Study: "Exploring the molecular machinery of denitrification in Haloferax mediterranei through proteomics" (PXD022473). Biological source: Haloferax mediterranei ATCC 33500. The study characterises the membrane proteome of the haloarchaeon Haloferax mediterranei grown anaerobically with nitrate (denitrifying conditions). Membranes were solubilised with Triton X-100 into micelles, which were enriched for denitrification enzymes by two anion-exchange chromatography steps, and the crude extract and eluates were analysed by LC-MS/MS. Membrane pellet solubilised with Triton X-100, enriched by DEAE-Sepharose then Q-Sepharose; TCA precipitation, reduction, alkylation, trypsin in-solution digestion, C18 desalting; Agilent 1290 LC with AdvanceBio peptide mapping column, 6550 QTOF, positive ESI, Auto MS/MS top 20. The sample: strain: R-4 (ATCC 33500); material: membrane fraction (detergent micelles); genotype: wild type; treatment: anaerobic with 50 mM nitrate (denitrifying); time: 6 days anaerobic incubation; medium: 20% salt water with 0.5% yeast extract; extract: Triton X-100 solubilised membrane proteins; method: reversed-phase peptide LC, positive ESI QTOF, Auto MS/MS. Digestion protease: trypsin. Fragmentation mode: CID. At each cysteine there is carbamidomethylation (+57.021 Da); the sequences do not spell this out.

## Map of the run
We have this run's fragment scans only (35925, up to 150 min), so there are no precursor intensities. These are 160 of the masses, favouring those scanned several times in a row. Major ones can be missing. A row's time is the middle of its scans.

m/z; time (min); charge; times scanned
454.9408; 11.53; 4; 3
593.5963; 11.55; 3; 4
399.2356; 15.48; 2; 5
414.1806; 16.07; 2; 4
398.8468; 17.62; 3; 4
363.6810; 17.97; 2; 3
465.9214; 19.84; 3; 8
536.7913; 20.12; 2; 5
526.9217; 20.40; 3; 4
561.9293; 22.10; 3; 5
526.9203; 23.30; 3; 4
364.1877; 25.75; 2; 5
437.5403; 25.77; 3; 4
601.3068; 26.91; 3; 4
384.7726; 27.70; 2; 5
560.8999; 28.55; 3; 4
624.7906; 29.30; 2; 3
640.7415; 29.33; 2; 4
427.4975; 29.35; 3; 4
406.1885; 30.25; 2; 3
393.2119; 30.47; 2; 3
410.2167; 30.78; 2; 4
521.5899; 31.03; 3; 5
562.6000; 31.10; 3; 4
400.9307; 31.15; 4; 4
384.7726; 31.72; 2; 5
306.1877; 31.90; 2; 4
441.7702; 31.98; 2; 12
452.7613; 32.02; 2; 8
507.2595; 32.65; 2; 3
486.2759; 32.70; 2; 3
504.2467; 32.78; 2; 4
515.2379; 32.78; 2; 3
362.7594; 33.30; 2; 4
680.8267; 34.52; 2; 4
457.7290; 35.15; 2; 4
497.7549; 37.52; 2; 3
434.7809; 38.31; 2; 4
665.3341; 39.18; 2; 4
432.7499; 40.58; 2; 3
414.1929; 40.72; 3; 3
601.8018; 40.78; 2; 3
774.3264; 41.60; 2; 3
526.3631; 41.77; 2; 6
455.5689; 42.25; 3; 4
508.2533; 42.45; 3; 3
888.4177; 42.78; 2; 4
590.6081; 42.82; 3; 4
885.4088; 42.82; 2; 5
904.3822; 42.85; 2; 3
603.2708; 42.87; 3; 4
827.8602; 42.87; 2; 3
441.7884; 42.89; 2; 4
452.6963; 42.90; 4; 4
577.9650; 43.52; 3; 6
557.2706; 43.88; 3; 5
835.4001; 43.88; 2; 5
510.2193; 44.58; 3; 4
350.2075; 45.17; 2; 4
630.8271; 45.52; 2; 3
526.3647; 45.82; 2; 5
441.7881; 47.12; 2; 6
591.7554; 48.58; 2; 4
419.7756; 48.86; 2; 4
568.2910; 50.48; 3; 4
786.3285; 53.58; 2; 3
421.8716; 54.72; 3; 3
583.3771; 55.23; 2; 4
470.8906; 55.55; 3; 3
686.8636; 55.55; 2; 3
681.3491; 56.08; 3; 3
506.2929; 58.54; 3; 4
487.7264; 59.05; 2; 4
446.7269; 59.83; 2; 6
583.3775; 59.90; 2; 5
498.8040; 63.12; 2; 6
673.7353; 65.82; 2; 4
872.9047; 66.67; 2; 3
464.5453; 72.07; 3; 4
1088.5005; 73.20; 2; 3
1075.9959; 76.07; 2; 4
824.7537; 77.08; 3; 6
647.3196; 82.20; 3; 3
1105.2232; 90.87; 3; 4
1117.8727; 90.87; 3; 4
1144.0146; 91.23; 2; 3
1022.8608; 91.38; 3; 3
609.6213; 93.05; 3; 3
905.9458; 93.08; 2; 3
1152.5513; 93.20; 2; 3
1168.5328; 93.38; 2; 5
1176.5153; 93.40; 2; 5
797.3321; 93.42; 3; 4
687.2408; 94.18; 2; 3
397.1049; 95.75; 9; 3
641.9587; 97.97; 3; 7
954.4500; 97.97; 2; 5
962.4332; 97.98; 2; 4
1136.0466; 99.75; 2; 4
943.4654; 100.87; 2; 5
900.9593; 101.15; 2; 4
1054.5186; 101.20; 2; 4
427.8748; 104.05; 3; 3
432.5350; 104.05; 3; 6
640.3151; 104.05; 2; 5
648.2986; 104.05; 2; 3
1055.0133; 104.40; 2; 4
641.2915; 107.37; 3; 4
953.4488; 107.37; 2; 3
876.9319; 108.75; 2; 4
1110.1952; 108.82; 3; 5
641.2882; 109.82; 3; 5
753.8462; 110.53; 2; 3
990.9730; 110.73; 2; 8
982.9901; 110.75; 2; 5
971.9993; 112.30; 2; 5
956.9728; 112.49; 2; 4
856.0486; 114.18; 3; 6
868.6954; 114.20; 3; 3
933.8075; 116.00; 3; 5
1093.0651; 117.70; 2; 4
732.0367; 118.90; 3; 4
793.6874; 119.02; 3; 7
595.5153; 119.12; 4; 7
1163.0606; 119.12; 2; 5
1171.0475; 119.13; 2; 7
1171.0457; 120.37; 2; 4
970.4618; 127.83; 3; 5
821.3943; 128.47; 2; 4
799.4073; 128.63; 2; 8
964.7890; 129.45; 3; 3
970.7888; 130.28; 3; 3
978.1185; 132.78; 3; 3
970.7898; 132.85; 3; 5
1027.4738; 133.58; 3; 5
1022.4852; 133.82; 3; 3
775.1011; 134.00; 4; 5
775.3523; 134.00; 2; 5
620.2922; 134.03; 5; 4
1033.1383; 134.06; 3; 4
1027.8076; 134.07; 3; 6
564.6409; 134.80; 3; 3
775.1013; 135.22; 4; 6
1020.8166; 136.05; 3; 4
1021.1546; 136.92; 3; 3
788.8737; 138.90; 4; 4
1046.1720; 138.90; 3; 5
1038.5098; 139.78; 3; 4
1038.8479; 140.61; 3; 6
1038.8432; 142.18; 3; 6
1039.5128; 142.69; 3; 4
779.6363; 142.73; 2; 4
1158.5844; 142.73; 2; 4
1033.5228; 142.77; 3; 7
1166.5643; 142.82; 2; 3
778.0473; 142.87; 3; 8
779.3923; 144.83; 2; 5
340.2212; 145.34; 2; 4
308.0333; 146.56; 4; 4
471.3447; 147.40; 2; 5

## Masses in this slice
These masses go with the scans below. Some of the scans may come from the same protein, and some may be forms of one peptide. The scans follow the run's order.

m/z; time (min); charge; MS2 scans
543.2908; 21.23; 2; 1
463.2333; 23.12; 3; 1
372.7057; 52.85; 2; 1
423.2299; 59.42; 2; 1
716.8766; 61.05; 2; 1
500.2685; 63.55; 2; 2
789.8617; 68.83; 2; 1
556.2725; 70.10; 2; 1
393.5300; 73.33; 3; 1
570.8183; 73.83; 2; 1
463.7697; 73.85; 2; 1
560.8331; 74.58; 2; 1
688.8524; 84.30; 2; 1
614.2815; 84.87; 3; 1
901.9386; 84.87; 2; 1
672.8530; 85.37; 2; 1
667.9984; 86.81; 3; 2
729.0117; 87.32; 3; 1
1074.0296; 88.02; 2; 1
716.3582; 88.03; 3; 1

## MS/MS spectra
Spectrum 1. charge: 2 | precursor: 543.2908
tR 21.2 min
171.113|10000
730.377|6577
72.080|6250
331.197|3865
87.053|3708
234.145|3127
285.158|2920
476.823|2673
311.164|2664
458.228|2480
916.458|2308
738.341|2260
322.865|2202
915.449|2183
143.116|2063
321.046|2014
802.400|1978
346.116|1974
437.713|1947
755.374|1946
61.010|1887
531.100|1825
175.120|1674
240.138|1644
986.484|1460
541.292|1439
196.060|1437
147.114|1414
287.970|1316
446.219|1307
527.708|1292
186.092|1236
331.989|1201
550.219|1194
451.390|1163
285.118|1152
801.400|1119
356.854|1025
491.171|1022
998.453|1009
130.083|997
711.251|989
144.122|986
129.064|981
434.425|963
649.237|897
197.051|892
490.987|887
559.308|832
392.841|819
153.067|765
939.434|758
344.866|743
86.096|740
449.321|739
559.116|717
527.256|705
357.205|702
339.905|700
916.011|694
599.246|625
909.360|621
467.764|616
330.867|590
Peak annotations: {"y1 +K": 147.114, "y2 +S": 234.145, "y3 +P": 331.197, "y4 +D": 446.219, "y5 +L": 559.308, "y7 +GN": 730.377, "y8 +A": 801.400, "y9 +N": 915.449, "y9(2+)": 458.228, "y10 +A": 986.484, "b2 +VA": 171.113, "b3 +N": 285.158, "b6 +AGN": 527.256, "b8 +LD": 755.374, "b10 +PS": 939.434, "y5-H2O": 541.292, "b8-NH3": 738.341, "a2": 143.116, "int AG": 129.064, "imm(V)": 72.080, "imm(L/I)": 86.096, "y9 M+1": 916.458}
Interpretation: VANAGNLDPSK (0.90)

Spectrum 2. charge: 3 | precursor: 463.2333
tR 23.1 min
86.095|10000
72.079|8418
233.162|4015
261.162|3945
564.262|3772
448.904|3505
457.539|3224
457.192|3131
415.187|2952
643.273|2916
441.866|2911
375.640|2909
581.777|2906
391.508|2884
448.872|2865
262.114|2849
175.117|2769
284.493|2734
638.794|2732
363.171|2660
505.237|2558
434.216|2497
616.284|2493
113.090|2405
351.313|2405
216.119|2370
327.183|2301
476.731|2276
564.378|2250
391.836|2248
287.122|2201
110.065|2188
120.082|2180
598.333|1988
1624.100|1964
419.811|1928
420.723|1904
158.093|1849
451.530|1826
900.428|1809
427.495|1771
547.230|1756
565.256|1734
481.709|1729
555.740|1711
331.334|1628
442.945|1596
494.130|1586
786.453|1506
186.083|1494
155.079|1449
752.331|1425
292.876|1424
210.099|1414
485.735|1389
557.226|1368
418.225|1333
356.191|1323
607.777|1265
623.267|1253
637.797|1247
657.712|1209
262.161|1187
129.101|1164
Peak annotations: none
Interpretation: none found

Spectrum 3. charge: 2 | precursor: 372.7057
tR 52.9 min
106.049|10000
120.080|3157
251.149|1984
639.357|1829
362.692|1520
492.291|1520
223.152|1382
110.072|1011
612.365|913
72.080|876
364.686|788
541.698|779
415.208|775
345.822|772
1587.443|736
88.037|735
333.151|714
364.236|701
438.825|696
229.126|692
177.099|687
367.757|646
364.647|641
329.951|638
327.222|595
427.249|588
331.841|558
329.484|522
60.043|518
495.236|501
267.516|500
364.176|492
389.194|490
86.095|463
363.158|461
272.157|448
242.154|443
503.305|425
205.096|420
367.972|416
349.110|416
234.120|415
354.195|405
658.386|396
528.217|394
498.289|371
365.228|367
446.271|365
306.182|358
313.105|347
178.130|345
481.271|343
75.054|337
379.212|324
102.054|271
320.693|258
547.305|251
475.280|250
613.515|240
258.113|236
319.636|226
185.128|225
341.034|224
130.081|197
Peak annotations: {"y1 +S": 106.049, "b2 +LH": 251.149, "b3 +I": 364.236, "b5 +AG": 492.291, "b6 +F": 639.357, "a2": 223.152, "int IA": 185.128, "int GF": 205.096, "imm(L/I)": 86.095, "imm(H)": 110.072, "imm(F)": 120.080}
Interpretation: LHIAGFS (0.85) / other (0.15)

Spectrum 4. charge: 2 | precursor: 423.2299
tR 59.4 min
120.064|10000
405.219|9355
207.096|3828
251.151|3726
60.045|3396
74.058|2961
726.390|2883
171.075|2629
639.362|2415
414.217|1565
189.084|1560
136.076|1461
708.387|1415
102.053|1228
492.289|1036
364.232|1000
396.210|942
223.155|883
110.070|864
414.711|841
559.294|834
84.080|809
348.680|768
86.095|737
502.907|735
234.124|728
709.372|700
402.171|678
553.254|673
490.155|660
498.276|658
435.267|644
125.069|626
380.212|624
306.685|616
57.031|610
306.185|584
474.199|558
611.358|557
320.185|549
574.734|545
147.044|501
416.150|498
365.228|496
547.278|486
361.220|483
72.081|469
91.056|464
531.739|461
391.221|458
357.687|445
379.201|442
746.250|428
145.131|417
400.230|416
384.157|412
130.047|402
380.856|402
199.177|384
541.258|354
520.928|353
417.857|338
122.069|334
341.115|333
Relative to scan 3, this peptide measures about 101.05 Da heavier. Shared peaks include scan 3's b2, b3, b5 and b6. Shifted by that mass: scan 3's y1 to 207.096 (y2 here).
Peak annotations: {"y1 +T": 120.064, "y2 +S": 207.096, "b2 +LH": 251.151, "b3 +I": 364.232, "b4 +A": 435.267, "b5 +G": 492.289, "b6 +F": 639.362, "b6(2+)": 320.185, "b7 +S": 726.390, "y1-H2O": 102.053, "y2-H2O": 189.084, "y7-H2O(2+)": 357.687, "b7-H2O": 708.387, "a2": 223.155, "a6": 611.358, "p-H2O(2+)": 414.217, "p-NH3(2+)": 414.711, "imm(S)": 60.045, "imm(T)": 74.058, "imm(L/I)": 86.095, "imm(H)": 110.070}
Interpretation: LHIAGFST (0.99)

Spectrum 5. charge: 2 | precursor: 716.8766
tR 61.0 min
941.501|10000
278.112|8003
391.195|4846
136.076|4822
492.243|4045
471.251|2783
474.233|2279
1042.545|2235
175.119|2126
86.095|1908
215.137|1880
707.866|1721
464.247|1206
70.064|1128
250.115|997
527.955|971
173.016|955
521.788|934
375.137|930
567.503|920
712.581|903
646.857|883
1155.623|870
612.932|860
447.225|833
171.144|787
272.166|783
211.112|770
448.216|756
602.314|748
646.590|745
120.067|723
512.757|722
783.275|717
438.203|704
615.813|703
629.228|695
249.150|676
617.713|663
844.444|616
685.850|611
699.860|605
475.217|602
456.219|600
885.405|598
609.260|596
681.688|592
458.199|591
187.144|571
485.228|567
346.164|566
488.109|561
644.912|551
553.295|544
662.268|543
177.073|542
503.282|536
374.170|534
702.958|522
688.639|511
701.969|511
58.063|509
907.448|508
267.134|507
Peak annotations: {"y1 +R": 175.119, "y5": 602.314, "y7 +EI": 844.444, "y8 +P": 941.501, "y8(2+)": 471.251, "y9 +T": 1042.545, "y10 +L": 1155.623, "b2 +YN": 278.112, "b3 +L": 391.195, "b4 +T": 492.243, "b3-NH3": 374.170, "b4-H2O": 474.233, "b4-NH3": 475.217, "a2": 250.115, "a4": 464.247, "p-H2O(2+)": 707.866, "int LT-CO": 187.144, "int LT": 215.137, "imm(P)": 70.064, "imm(L/I)": 86.095, "imm(Y)": 136.076}
Interpretation: YNLTPEIQEGIR (0.99)

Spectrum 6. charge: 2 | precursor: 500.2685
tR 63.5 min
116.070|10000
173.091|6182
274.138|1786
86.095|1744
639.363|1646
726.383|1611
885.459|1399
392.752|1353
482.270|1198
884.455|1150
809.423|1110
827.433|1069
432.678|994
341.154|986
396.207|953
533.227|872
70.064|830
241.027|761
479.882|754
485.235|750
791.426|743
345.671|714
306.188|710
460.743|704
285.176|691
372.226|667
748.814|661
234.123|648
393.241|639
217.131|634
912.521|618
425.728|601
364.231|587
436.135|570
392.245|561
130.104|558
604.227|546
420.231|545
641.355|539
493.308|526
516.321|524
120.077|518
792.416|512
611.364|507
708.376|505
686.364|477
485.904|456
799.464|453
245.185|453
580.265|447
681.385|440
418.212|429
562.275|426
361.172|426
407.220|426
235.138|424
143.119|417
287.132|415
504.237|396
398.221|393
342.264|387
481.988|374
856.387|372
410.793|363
Against scan 4, the neutral mass is about 154.08 Da heavier. The peaks in common include scan 4's b3, b6 and b7. Moved by the same mass: that scan's y1 to 274.138 (y3 here), y2 to 361.172 (y4 here).
Peak annotations: {"y1 +P": 116.070, "y2 +G": 173.091, "y3 +T": 274.138, "y4 +S": 361.172, "b3 +LHI": 364.231, "b6 +AGF": 639.363, "b7 +S": 726.383, "b8 +T": 827.433, "b9 +G": 884.455, "b7-H2O": 708.376, "b8-H2O": 809.423, "a6": 611.364, "imm(P)": 70.064, "imm(L/I)": 86.095}
Interpretation: LHIAGFSTGP (0.99)

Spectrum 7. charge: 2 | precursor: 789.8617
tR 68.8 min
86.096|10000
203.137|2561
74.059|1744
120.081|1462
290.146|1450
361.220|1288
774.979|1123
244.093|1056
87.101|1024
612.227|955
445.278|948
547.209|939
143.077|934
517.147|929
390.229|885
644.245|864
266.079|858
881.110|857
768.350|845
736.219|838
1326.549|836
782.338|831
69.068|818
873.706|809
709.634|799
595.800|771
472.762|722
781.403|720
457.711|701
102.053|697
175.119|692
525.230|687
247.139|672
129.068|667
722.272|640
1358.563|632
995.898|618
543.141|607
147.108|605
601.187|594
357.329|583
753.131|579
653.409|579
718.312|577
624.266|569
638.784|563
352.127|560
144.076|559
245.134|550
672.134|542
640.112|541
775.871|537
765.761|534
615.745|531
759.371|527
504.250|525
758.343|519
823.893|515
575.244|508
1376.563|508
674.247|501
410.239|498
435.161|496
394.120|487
Peak annotations: {"y2 +IA": 203.137, "b3 +AAF": 290.146, "b5 +VD": 504.250, "b7 +YD": 782.338, "b12": 1376.563, "b12-H2O": 1358.563, "int FVDY": 525.230, "imm(T)": 74.059, "imm(L/I)": 86.096, "imm(F)": 120.081, "imm(L/I) M+1": 87.101}
Interpretation: AAFVDYDYSDTQIA (0.45) / other (0.55)

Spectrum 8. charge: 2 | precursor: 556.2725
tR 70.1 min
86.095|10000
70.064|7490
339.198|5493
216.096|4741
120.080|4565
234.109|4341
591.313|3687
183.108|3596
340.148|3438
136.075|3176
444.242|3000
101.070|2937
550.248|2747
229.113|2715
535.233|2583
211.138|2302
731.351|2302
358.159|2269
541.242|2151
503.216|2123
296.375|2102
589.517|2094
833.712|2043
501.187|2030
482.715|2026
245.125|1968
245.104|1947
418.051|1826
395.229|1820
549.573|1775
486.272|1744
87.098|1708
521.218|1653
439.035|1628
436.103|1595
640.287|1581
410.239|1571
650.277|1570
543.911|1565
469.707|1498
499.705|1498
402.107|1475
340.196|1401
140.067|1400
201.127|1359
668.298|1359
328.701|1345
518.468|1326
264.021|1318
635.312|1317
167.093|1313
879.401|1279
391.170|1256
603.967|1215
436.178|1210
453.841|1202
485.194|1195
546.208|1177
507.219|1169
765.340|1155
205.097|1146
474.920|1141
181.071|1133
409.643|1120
Peak annotations: {"y2 +QS": 234.109, "y4 +PL": 444.242, "y5 +F": 591.313, "b3 +EVE": 358.159, "b4 +Y": 521.218, "b5 +F": 668.298, "b6 +P": 765.340, "y2-H2O": 216.096, "b3-H2O": 340.148, "b4-H2O": 503.216, "b5-H2O": 650.277, "a2": 201.127, "int FPLQ": 486.272, "imm(P)": 70.064, "imm(L/I)": 86.095, "imm(Q)": 101.070, "imm(F)": 120.080, "imm(Y)": 136.075, "imm(L/I) M+1": 87.098}
Interpretation: EVEYFPLQS (0.98)

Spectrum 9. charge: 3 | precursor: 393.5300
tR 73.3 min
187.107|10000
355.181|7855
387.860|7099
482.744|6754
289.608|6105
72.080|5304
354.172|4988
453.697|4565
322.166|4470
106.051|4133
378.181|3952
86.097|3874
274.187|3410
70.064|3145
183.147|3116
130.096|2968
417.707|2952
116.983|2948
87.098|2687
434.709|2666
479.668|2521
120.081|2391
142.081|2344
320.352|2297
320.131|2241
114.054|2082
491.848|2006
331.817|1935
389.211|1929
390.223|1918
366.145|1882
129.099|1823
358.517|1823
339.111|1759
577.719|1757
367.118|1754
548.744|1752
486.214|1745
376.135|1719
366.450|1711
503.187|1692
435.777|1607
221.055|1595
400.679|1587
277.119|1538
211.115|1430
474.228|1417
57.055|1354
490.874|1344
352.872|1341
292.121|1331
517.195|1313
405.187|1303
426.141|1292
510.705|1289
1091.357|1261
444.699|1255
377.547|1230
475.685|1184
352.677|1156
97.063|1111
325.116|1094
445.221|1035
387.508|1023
Peak annotations: none
Interpretation: no reliable match

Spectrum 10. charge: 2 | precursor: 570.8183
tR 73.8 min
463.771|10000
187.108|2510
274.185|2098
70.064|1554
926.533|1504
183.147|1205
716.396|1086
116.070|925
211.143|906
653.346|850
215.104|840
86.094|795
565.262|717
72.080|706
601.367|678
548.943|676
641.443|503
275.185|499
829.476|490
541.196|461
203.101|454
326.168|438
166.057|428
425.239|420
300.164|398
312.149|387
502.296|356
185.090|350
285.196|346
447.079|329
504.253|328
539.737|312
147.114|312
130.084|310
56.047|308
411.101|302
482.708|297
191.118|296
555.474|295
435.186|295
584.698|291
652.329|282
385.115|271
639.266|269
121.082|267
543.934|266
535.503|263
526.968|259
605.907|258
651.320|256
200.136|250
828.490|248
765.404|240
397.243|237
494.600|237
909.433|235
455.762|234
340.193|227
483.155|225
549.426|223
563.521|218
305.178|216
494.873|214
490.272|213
Peak annotations: {"y2 +VR": 274.185, "y4 +ID": 502.296, "y5 +V": 601.367, "y6 +D": 716.396, "y7 +L": 829.476, "y8 +P": 926.533, "y8(2+)": 463.771, "b2 +DV": 215.104, "b4 +PL": 425.239, "a2": 187.108, "a4": 397.243, "int PL": 211.143, "imm(P)": 70.064, "imm(V)": 72.080, "imm(L/I)": 86.094}
Interpretation: DVPLDVIDVR (0.99)

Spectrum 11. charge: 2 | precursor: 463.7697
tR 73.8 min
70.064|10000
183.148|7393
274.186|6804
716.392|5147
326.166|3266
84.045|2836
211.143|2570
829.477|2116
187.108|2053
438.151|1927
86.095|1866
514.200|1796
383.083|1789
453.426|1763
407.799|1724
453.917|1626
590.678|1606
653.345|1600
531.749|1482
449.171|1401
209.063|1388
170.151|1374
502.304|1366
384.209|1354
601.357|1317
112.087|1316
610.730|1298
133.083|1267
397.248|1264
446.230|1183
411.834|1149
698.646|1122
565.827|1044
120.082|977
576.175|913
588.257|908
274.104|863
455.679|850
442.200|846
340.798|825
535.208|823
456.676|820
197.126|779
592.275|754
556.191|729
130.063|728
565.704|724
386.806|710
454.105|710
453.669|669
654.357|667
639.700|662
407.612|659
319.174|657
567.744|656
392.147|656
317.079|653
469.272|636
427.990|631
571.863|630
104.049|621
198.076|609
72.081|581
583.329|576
Compared with scan 10, this peptide measures about 214.10 Da lighter. Shared peaks include that scan's y2, y4, y5, y6 and y7. Moved by the same mass: scan 10's b4 to 211.143 (b2 here).
Peak annotations: {"y2 +VR": 274.186, "y4 +ID": 502.304, "y5 +V": 601.357, "y6 +D": 716.392, "y7 +L": 829.477, "b2 +PL": 211.143, "b3 +D": 326.166, "b6 +VID": 653.345, "a2": 183.148, "imm(P)": 70.064, "imm(V)": 72.081, "imm(L/I)": 86.095, "imm(R-NH3)": 112.087}
Interpretation: PLDVIDVR (0.95)

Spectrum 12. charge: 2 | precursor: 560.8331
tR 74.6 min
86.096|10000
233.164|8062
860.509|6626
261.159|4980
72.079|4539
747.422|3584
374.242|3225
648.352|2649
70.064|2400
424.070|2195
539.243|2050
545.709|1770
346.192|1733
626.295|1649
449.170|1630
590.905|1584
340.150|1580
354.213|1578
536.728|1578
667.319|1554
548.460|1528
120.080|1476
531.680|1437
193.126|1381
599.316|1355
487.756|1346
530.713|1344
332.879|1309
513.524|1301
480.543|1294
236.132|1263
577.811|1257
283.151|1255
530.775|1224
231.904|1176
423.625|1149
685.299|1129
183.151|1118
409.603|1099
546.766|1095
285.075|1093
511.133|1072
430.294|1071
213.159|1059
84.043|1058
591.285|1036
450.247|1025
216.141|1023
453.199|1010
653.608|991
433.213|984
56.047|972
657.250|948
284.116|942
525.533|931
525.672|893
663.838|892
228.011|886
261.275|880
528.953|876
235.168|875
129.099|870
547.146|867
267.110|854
Peak annotations: {"y6": 648.352, "y7 +V": 747.422, "y8 +L": 860.509, "b2 +IF": 261.159, "b3 +L": 374.242, "a2": 233.164, "imm(V)": 72.079, "imm(E-H2O)": 84.043, "imm(L/I)": 86.096, "imm(F)": 120.080}
Interpretation: IFLVGTLTEK (0.90)

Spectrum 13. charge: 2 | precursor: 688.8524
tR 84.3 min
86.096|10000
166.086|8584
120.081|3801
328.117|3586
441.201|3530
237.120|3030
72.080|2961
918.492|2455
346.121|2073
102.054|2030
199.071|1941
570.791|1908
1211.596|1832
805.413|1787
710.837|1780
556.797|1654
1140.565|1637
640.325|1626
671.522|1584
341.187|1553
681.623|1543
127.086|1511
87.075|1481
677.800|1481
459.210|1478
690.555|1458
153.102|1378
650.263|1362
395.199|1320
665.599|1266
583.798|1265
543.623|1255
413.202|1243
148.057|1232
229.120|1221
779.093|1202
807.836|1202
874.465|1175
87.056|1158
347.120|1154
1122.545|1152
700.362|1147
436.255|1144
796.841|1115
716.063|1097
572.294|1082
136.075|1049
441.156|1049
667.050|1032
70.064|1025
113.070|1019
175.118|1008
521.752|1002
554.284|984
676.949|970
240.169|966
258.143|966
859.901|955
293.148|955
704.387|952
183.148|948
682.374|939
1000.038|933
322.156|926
Peak annotations: {"y1 +F": 166.086, "y2 +A": 237.120, "y7": 805.413, "y8 +L": 918.492, "b3 +ESE": 346.121, "b4 +L": 459.210, "b5 +L": 572.294, "b10": 1140.565, "b10(2+)": 570.791, "b11 +A": 1211.596, "b2-H2O": 199.071, "b3-H2O": 328.117, "b4-H2O": 441.201, "b5-H2O": 554.284, "a1": 102.054, "imm(P)": 70.064, "imm(L/I)": 86.096, "imm(F)": 120.081}
Interpretation: ESELLDPDKLAF (0.65) / other (0.35)

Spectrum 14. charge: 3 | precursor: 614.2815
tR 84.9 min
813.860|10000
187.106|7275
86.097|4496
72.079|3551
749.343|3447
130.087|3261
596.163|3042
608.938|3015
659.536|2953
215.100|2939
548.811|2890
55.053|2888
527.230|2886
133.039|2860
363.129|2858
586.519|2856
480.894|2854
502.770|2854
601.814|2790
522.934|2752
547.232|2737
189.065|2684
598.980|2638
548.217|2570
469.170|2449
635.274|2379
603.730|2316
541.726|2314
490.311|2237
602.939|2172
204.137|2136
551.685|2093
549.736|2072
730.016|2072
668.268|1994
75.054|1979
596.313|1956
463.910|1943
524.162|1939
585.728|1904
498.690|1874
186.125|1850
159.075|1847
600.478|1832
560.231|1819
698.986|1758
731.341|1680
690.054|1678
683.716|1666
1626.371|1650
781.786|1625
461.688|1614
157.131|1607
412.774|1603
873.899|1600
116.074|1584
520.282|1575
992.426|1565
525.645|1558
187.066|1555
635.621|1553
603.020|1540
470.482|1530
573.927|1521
Peak annotations: none
Interpretation: no peptide assigned

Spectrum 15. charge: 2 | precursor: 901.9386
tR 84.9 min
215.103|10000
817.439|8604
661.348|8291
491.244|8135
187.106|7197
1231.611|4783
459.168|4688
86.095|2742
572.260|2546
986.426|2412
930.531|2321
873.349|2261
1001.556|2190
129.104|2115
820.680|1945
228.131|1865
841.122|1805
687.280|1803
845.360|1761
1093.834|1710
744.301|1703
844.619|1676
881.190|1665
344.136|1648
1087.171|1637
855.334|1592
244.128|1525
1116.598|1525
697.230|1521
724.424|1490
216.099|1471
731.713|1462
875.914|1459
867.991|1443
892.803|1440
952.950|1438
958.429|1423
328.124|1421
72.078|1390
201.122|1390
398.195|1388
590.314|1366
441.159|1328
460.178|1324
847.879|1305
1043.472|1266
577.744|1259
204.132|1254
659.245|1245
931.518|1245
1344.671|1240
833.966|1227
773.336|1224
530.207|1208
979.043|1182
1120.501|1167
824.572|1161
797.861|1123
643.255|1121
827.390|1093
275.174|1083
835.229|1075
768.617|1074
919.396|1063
Peak annotations: {"y2 +GK": 204.132, "y3 +A": 275.174, "y5 +SE": 491.244, "y6 +V": 590.314, "y7 +A": 661.348, "y9 +GV": 817.439, "y10 +I": 930.531, "y11 +A": 1001.556, "y12 +D": 1116.598, "y13 +D": 1231.611, "b2 +DV": 215.103, "b4 +ED": 459.168, "b5 +I": 572.260, "b6 +D": 687.280, "b8 +DA": 873.349, "b9 +I": 986.426, "b10 +G": 1043.472, "y1-H2O": 129.104, "b4-H2O": 441.159, "b8-H2O": 855.334, "a2": 187.106, "a9": 958.429, "imm(V)": 72.078, "imm(L/I)": 86.095}
Interpretation: DVEDIDDAIGVAVSEAGK (0.99)

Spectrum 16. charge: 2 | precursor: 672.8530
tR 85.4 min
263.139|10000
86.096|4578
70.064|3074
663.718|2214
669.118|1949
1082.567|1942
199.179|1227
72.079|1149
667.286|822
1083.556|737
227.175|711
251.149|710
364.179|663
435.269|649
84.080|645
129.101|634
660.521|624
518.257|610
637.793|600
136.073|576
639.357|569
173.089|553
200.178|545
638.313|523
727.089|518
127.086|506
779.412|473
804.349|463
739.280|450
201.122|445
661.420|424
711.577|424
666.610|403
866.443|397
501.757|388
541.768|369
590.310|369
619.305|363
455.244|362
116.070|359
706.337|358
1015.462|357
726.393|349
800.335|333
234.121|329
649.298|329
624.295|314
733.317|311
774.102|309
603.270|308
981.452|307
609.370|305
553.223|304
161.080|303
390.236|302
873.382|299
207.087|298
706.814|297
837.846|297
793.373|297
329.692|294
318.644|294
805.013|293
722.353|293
Against scan 6, this peptide measures about 345.17 Da heavier. The peaks in common include that scan's b6 and b7. Shifted by that mass: scan 6's y2 to 518.257 (y5 here), y3 to 619.305 (y6 here), y4 to 706.337 (y7 here).
Peak annotations: {"y2 +PF": 263.139, "y5 +GPT": 518.257, "y6 +T": 619.305, "y7 +S": 706.337, "b2 +LH": 251.149, "b4 +IA": 435.269, "b6 +GF": 639.357, "b7 +S": 726.393, "b11": 1082.567, "b12(2+) +P": 590.310, "b9-H2O": 866.443, "imm(P)": 70.064, "imm(L/I)": 86.096}
Interpretation: LHIAGFSTGPTPF (0.99)

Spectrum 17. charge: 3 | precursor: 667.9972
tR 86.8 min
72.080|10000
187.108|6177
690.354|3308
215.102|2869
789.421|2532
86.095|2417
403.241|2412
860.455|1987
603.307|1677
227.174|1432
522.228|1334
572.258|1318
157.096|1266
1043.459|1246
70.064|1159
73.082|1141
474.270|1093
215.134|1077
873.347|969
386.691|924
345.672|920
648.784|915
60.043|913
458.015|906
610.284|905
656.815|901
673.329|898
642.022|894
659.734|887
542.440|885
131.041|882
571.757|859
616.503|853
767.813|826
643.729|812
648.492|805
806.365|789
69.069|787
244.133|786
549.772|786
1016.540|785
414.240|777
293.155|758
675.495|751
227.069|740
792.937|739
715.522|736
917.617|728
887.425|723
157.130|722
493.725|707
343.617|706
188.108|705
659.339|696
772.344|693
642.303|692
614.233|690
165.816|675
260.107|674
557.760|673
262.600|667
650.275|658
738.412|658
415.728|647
Compared with scan 15, this peptide measures about 199.11 Da heavier. The peaks in common include that scan's b2, b5, b8 and b10. Moved by the same mass: scan 15's y2 to 403.241 (y3 here), y3 to 474.270 (y4 here), y5 to 690.354 (y6 here), y6 to 789.421 (y7 here), y7 to 860.455 (y8 here).
Peak annotations: {"y3 +GK[Carbamyl]R": 403.241, "y4 +A": 474.270, "y6 +SE": 690.354, "y7 +V": 789.421, "y8 +A": 860.455, "y10 +GV": 1016.540, "b2 +DV": 215.102, "b5 +EDI": 572.258, "b8 +DDA": 873.347, "b10 +IG": 1043.459, "y5-H2O(2+)": 293.155, "y6-NH3": 673.329, "a2": 187.108, "int GV": 157.096, "imm(S)": 60.043, "imm(V)": 72.080, "imm(L/I)": 86.095, "imm(V) M+1": 73.082}
Interpretation: DVEDIDDAIGVAVSEAGK[Carbamyl]R (0.90)

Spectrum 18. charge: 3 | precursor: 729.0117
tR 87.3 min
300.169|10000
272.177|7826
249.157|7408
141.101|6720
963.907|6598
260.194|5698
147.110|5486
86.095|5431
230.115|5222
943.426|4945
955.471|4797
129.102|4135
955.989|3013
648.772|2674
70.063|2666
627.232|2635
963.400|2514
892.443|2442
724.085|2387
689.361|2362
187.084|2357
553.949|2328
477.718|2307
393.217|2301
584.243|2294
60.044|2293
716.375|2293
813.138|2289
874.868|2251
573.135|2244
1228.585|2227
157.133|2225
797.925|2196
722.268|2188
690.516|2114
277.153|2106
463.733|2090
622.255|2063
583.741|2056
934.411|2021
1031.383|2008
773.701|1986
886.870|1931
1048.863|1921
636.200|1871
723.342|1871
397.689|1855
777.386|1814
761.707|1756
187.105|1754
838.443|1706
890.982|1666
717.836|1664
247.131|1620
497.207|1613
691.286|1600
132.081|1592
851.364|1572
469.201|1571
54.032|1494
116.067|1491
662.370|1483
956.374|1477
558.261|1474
Peak annotations: {"y1 +K": 147.110, "y2 +L": 260.194, "y6": 662.370, "y7 +D": 777.386, "y15(2+)": 851.364, "y16(2+) +A": 886.870, "y17(2+) +L": 943.426, "b2 +LW": 300.169, "y1-H2O": 129.102, "y17-H2O(2+)": 934.411, "a2": 272.177, "p-NH3(3+)": 723.342, "imm(S)": 60.044, "imm(L/I)": 86.095}
Interpretation: LWLATQADNDEIDSLSDLK, carrying a potassium ion in place of a proton (+37.956 Da) at an undetermined site (0.40) / other (0.60)

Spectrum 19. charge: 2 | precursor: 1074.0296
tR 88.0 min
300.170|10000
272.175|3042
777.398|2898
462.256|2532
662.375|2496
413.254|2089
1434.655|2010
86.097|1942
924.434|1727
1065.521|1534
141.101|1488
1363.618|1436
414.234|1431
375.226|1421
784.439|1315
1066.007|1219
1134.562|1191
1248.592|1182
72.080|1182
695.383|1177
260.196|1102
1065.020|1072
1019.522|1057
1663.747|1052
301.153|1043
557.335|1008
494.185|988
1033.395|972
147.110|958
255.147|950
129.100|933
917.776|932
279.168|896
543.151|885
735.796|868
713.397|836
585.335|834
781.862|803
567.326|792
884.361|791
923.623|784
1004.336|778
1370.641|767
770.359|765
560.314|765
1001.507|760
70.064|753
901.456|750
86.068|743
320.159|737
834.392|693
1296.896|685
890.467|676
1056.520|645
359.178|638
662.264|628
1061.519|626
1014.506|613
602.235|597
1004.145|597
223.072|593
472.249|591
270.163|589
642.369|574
Peak annotations: {"y1 +K": 147.110, "y2 +L": 260.196, "y3 +D": 375.226, "y4 +S": 462.256, "y6 +SL": 662.375, "y7 +D": 777.398, "y8 +I": 890.467, "y9 +E": 1019.522, "y10 +D": 1134.562, "y11 +N": 1248.592, "y12 +D": 1363.618, "y13 +A": 1434.655, "y14(2+) +Q": 781.862, "y15 +T": 1663.747, "y17(2+) +LA": 924.434, "b2 +LW": 300.170, "b3 +L": 413.254, "b5 +AT": 585.335, "b6 +Q": 713.397, "b7 +A": 784.439, "b12": 1370.641, "y5-H2O": 557.335, "y9-H2O": 1001.507, "b5-H2O": 567.326, "b6-H2O": 695.383, "a2": 272.175, "p-H2O(2+)": 1065.020, "p-NH3(2+)": 1065.521, "int LATQ": 414.234, "imm(L/I)": 86.097}
Interpretation: LWLATQADNDEIDSLSDLK (0.99)

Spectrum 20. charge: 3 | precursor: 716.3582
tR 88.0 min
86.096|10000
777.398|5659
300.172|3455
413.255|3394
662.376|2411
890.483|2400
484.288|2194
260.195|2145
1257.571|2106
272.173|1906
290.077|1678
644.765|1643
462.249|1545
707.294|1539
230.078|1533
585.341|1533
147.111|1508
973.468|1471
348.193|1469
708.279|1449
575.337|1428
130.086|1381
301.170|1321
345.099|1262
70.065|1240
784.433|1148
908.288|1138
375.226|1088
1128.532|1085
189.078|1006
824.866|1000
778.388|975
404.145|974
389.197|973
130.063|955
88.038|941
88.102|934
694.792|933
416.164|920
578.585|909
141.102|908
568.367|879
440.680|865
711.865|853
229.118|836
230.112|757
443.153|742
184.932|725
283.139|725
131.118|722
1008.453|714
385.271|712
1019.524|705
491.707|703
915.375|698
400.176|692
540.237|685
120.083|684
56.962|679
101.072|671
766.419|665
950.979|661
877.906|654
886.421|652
Same neutral mass as scan 19, at another charge and at about the same time. The peaks in common include scan 19's y1, y2, y3, y4, y6, y7, y8 and y9.
Peak annotations: {"y1 +K": 147.111, "y2 +L": 260.195, "y3 +D": 375.226, "y4 +S": 462.249, "y5 +L": 575.337, "y6 +S": 662.376, "y7 +D": 777.398, "y7(2+)": 389.197, "y8 +I": 890.483, "y9 +E": 1019.524, "b2 +LW": 300.172, "b3 +L": 413.255, "b4 +A": 484.288, "b5 +T": 585.341, "b7 +QA": 784.433, "b10 +DND": 1128.532, "b11 +E": 1257.571, "y1-NH3": 130.086, "b7-H2O": 766.419, "a2": 272.173, "int ID": 229.118, "int DN": 230.078, "int TQ": 230.112, "imm(L/I)": 86.096, "imm(D)": 88.038, "imm(Q)": 101.072}
Interpretation: LWLATQADNDEIDSLSDLK (0.99)

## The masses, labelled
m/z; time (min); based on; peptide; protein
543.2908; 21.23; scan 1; VANAGNLDPSK; phnD1
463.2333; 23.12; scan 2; unknown; -
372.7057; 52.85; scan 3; LHIAGFS; phnD1
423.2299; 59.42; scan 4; LHIAGFST; phnD1
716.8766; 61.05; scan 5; YNLTPEIQEGIR; phnD1
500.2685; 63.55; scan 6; LHIAGFSTGP; phnD1
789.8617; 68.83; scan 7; AAFVDYDYSDTQIA (only a guess); phnD1, if the peptide is right
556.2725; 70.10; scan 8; EVEYFPLQS; phnD1
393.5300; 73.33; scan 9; unknown; -
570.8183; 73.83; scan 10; DVPLDVIDVR; UPF0212 protein HFX_1622 (I3R518)
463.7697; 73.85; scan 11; PLDVIDVR; UPF0212 protein HFX_1622 (I3R518)
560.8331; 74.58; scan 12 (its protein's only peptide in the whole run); IFLVGTLTEK; DNA-binding protein (I3R1A7) (rests on one peptide)
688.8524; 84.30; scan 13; ESELLDPDKLAF (uncertain); phnD1, if the peptide is right
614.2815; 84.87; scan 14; unknown; -
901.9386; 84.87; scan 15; DVEDIDDAIGVAVSEAGK; UPF0212 protein HFX_1622 (I3R518)
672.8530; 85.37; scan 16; LHIAGFSTGPTPF; phnD1
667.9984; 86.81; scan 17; DVEDIDDAIGVAVSEAGK[Carbamyl]R; UPF0212 protein HFX_1622 (I3R518)
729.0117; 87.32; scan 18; LWLATQADNDEIDSLSDLK with a potassium ion in place of a proton (+37.956 Da) (unlocalised) (only a guess); phnD1, if the peptide is right
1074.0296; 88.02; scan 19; LWLATQADNDEIDSLSDLK; phnD1
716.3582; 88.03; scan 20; LWLATQADNDEIDSLSDLK; phnD1

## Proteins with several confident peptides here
- Scans 1, 3, 4, 5, 6, 8, 16, 19 and 20: 8 peptides of Phosphonate ABC transporter, periplasmic phosphonate-binding protein (phnD1, I3R6I7). These scans cover residues 149-157, 170-182, 206-224, 290-300 and 319-330 of its 383 residues. Scans 7, 13 and 18 may belong here too.
- Scans 10, 11, 15 and 17: 4 peptides of UPF0212 protein HFX_1622 (HFX_1622, I3R518). These scans cover residues 16-34 and 102-111 of its 118 residues.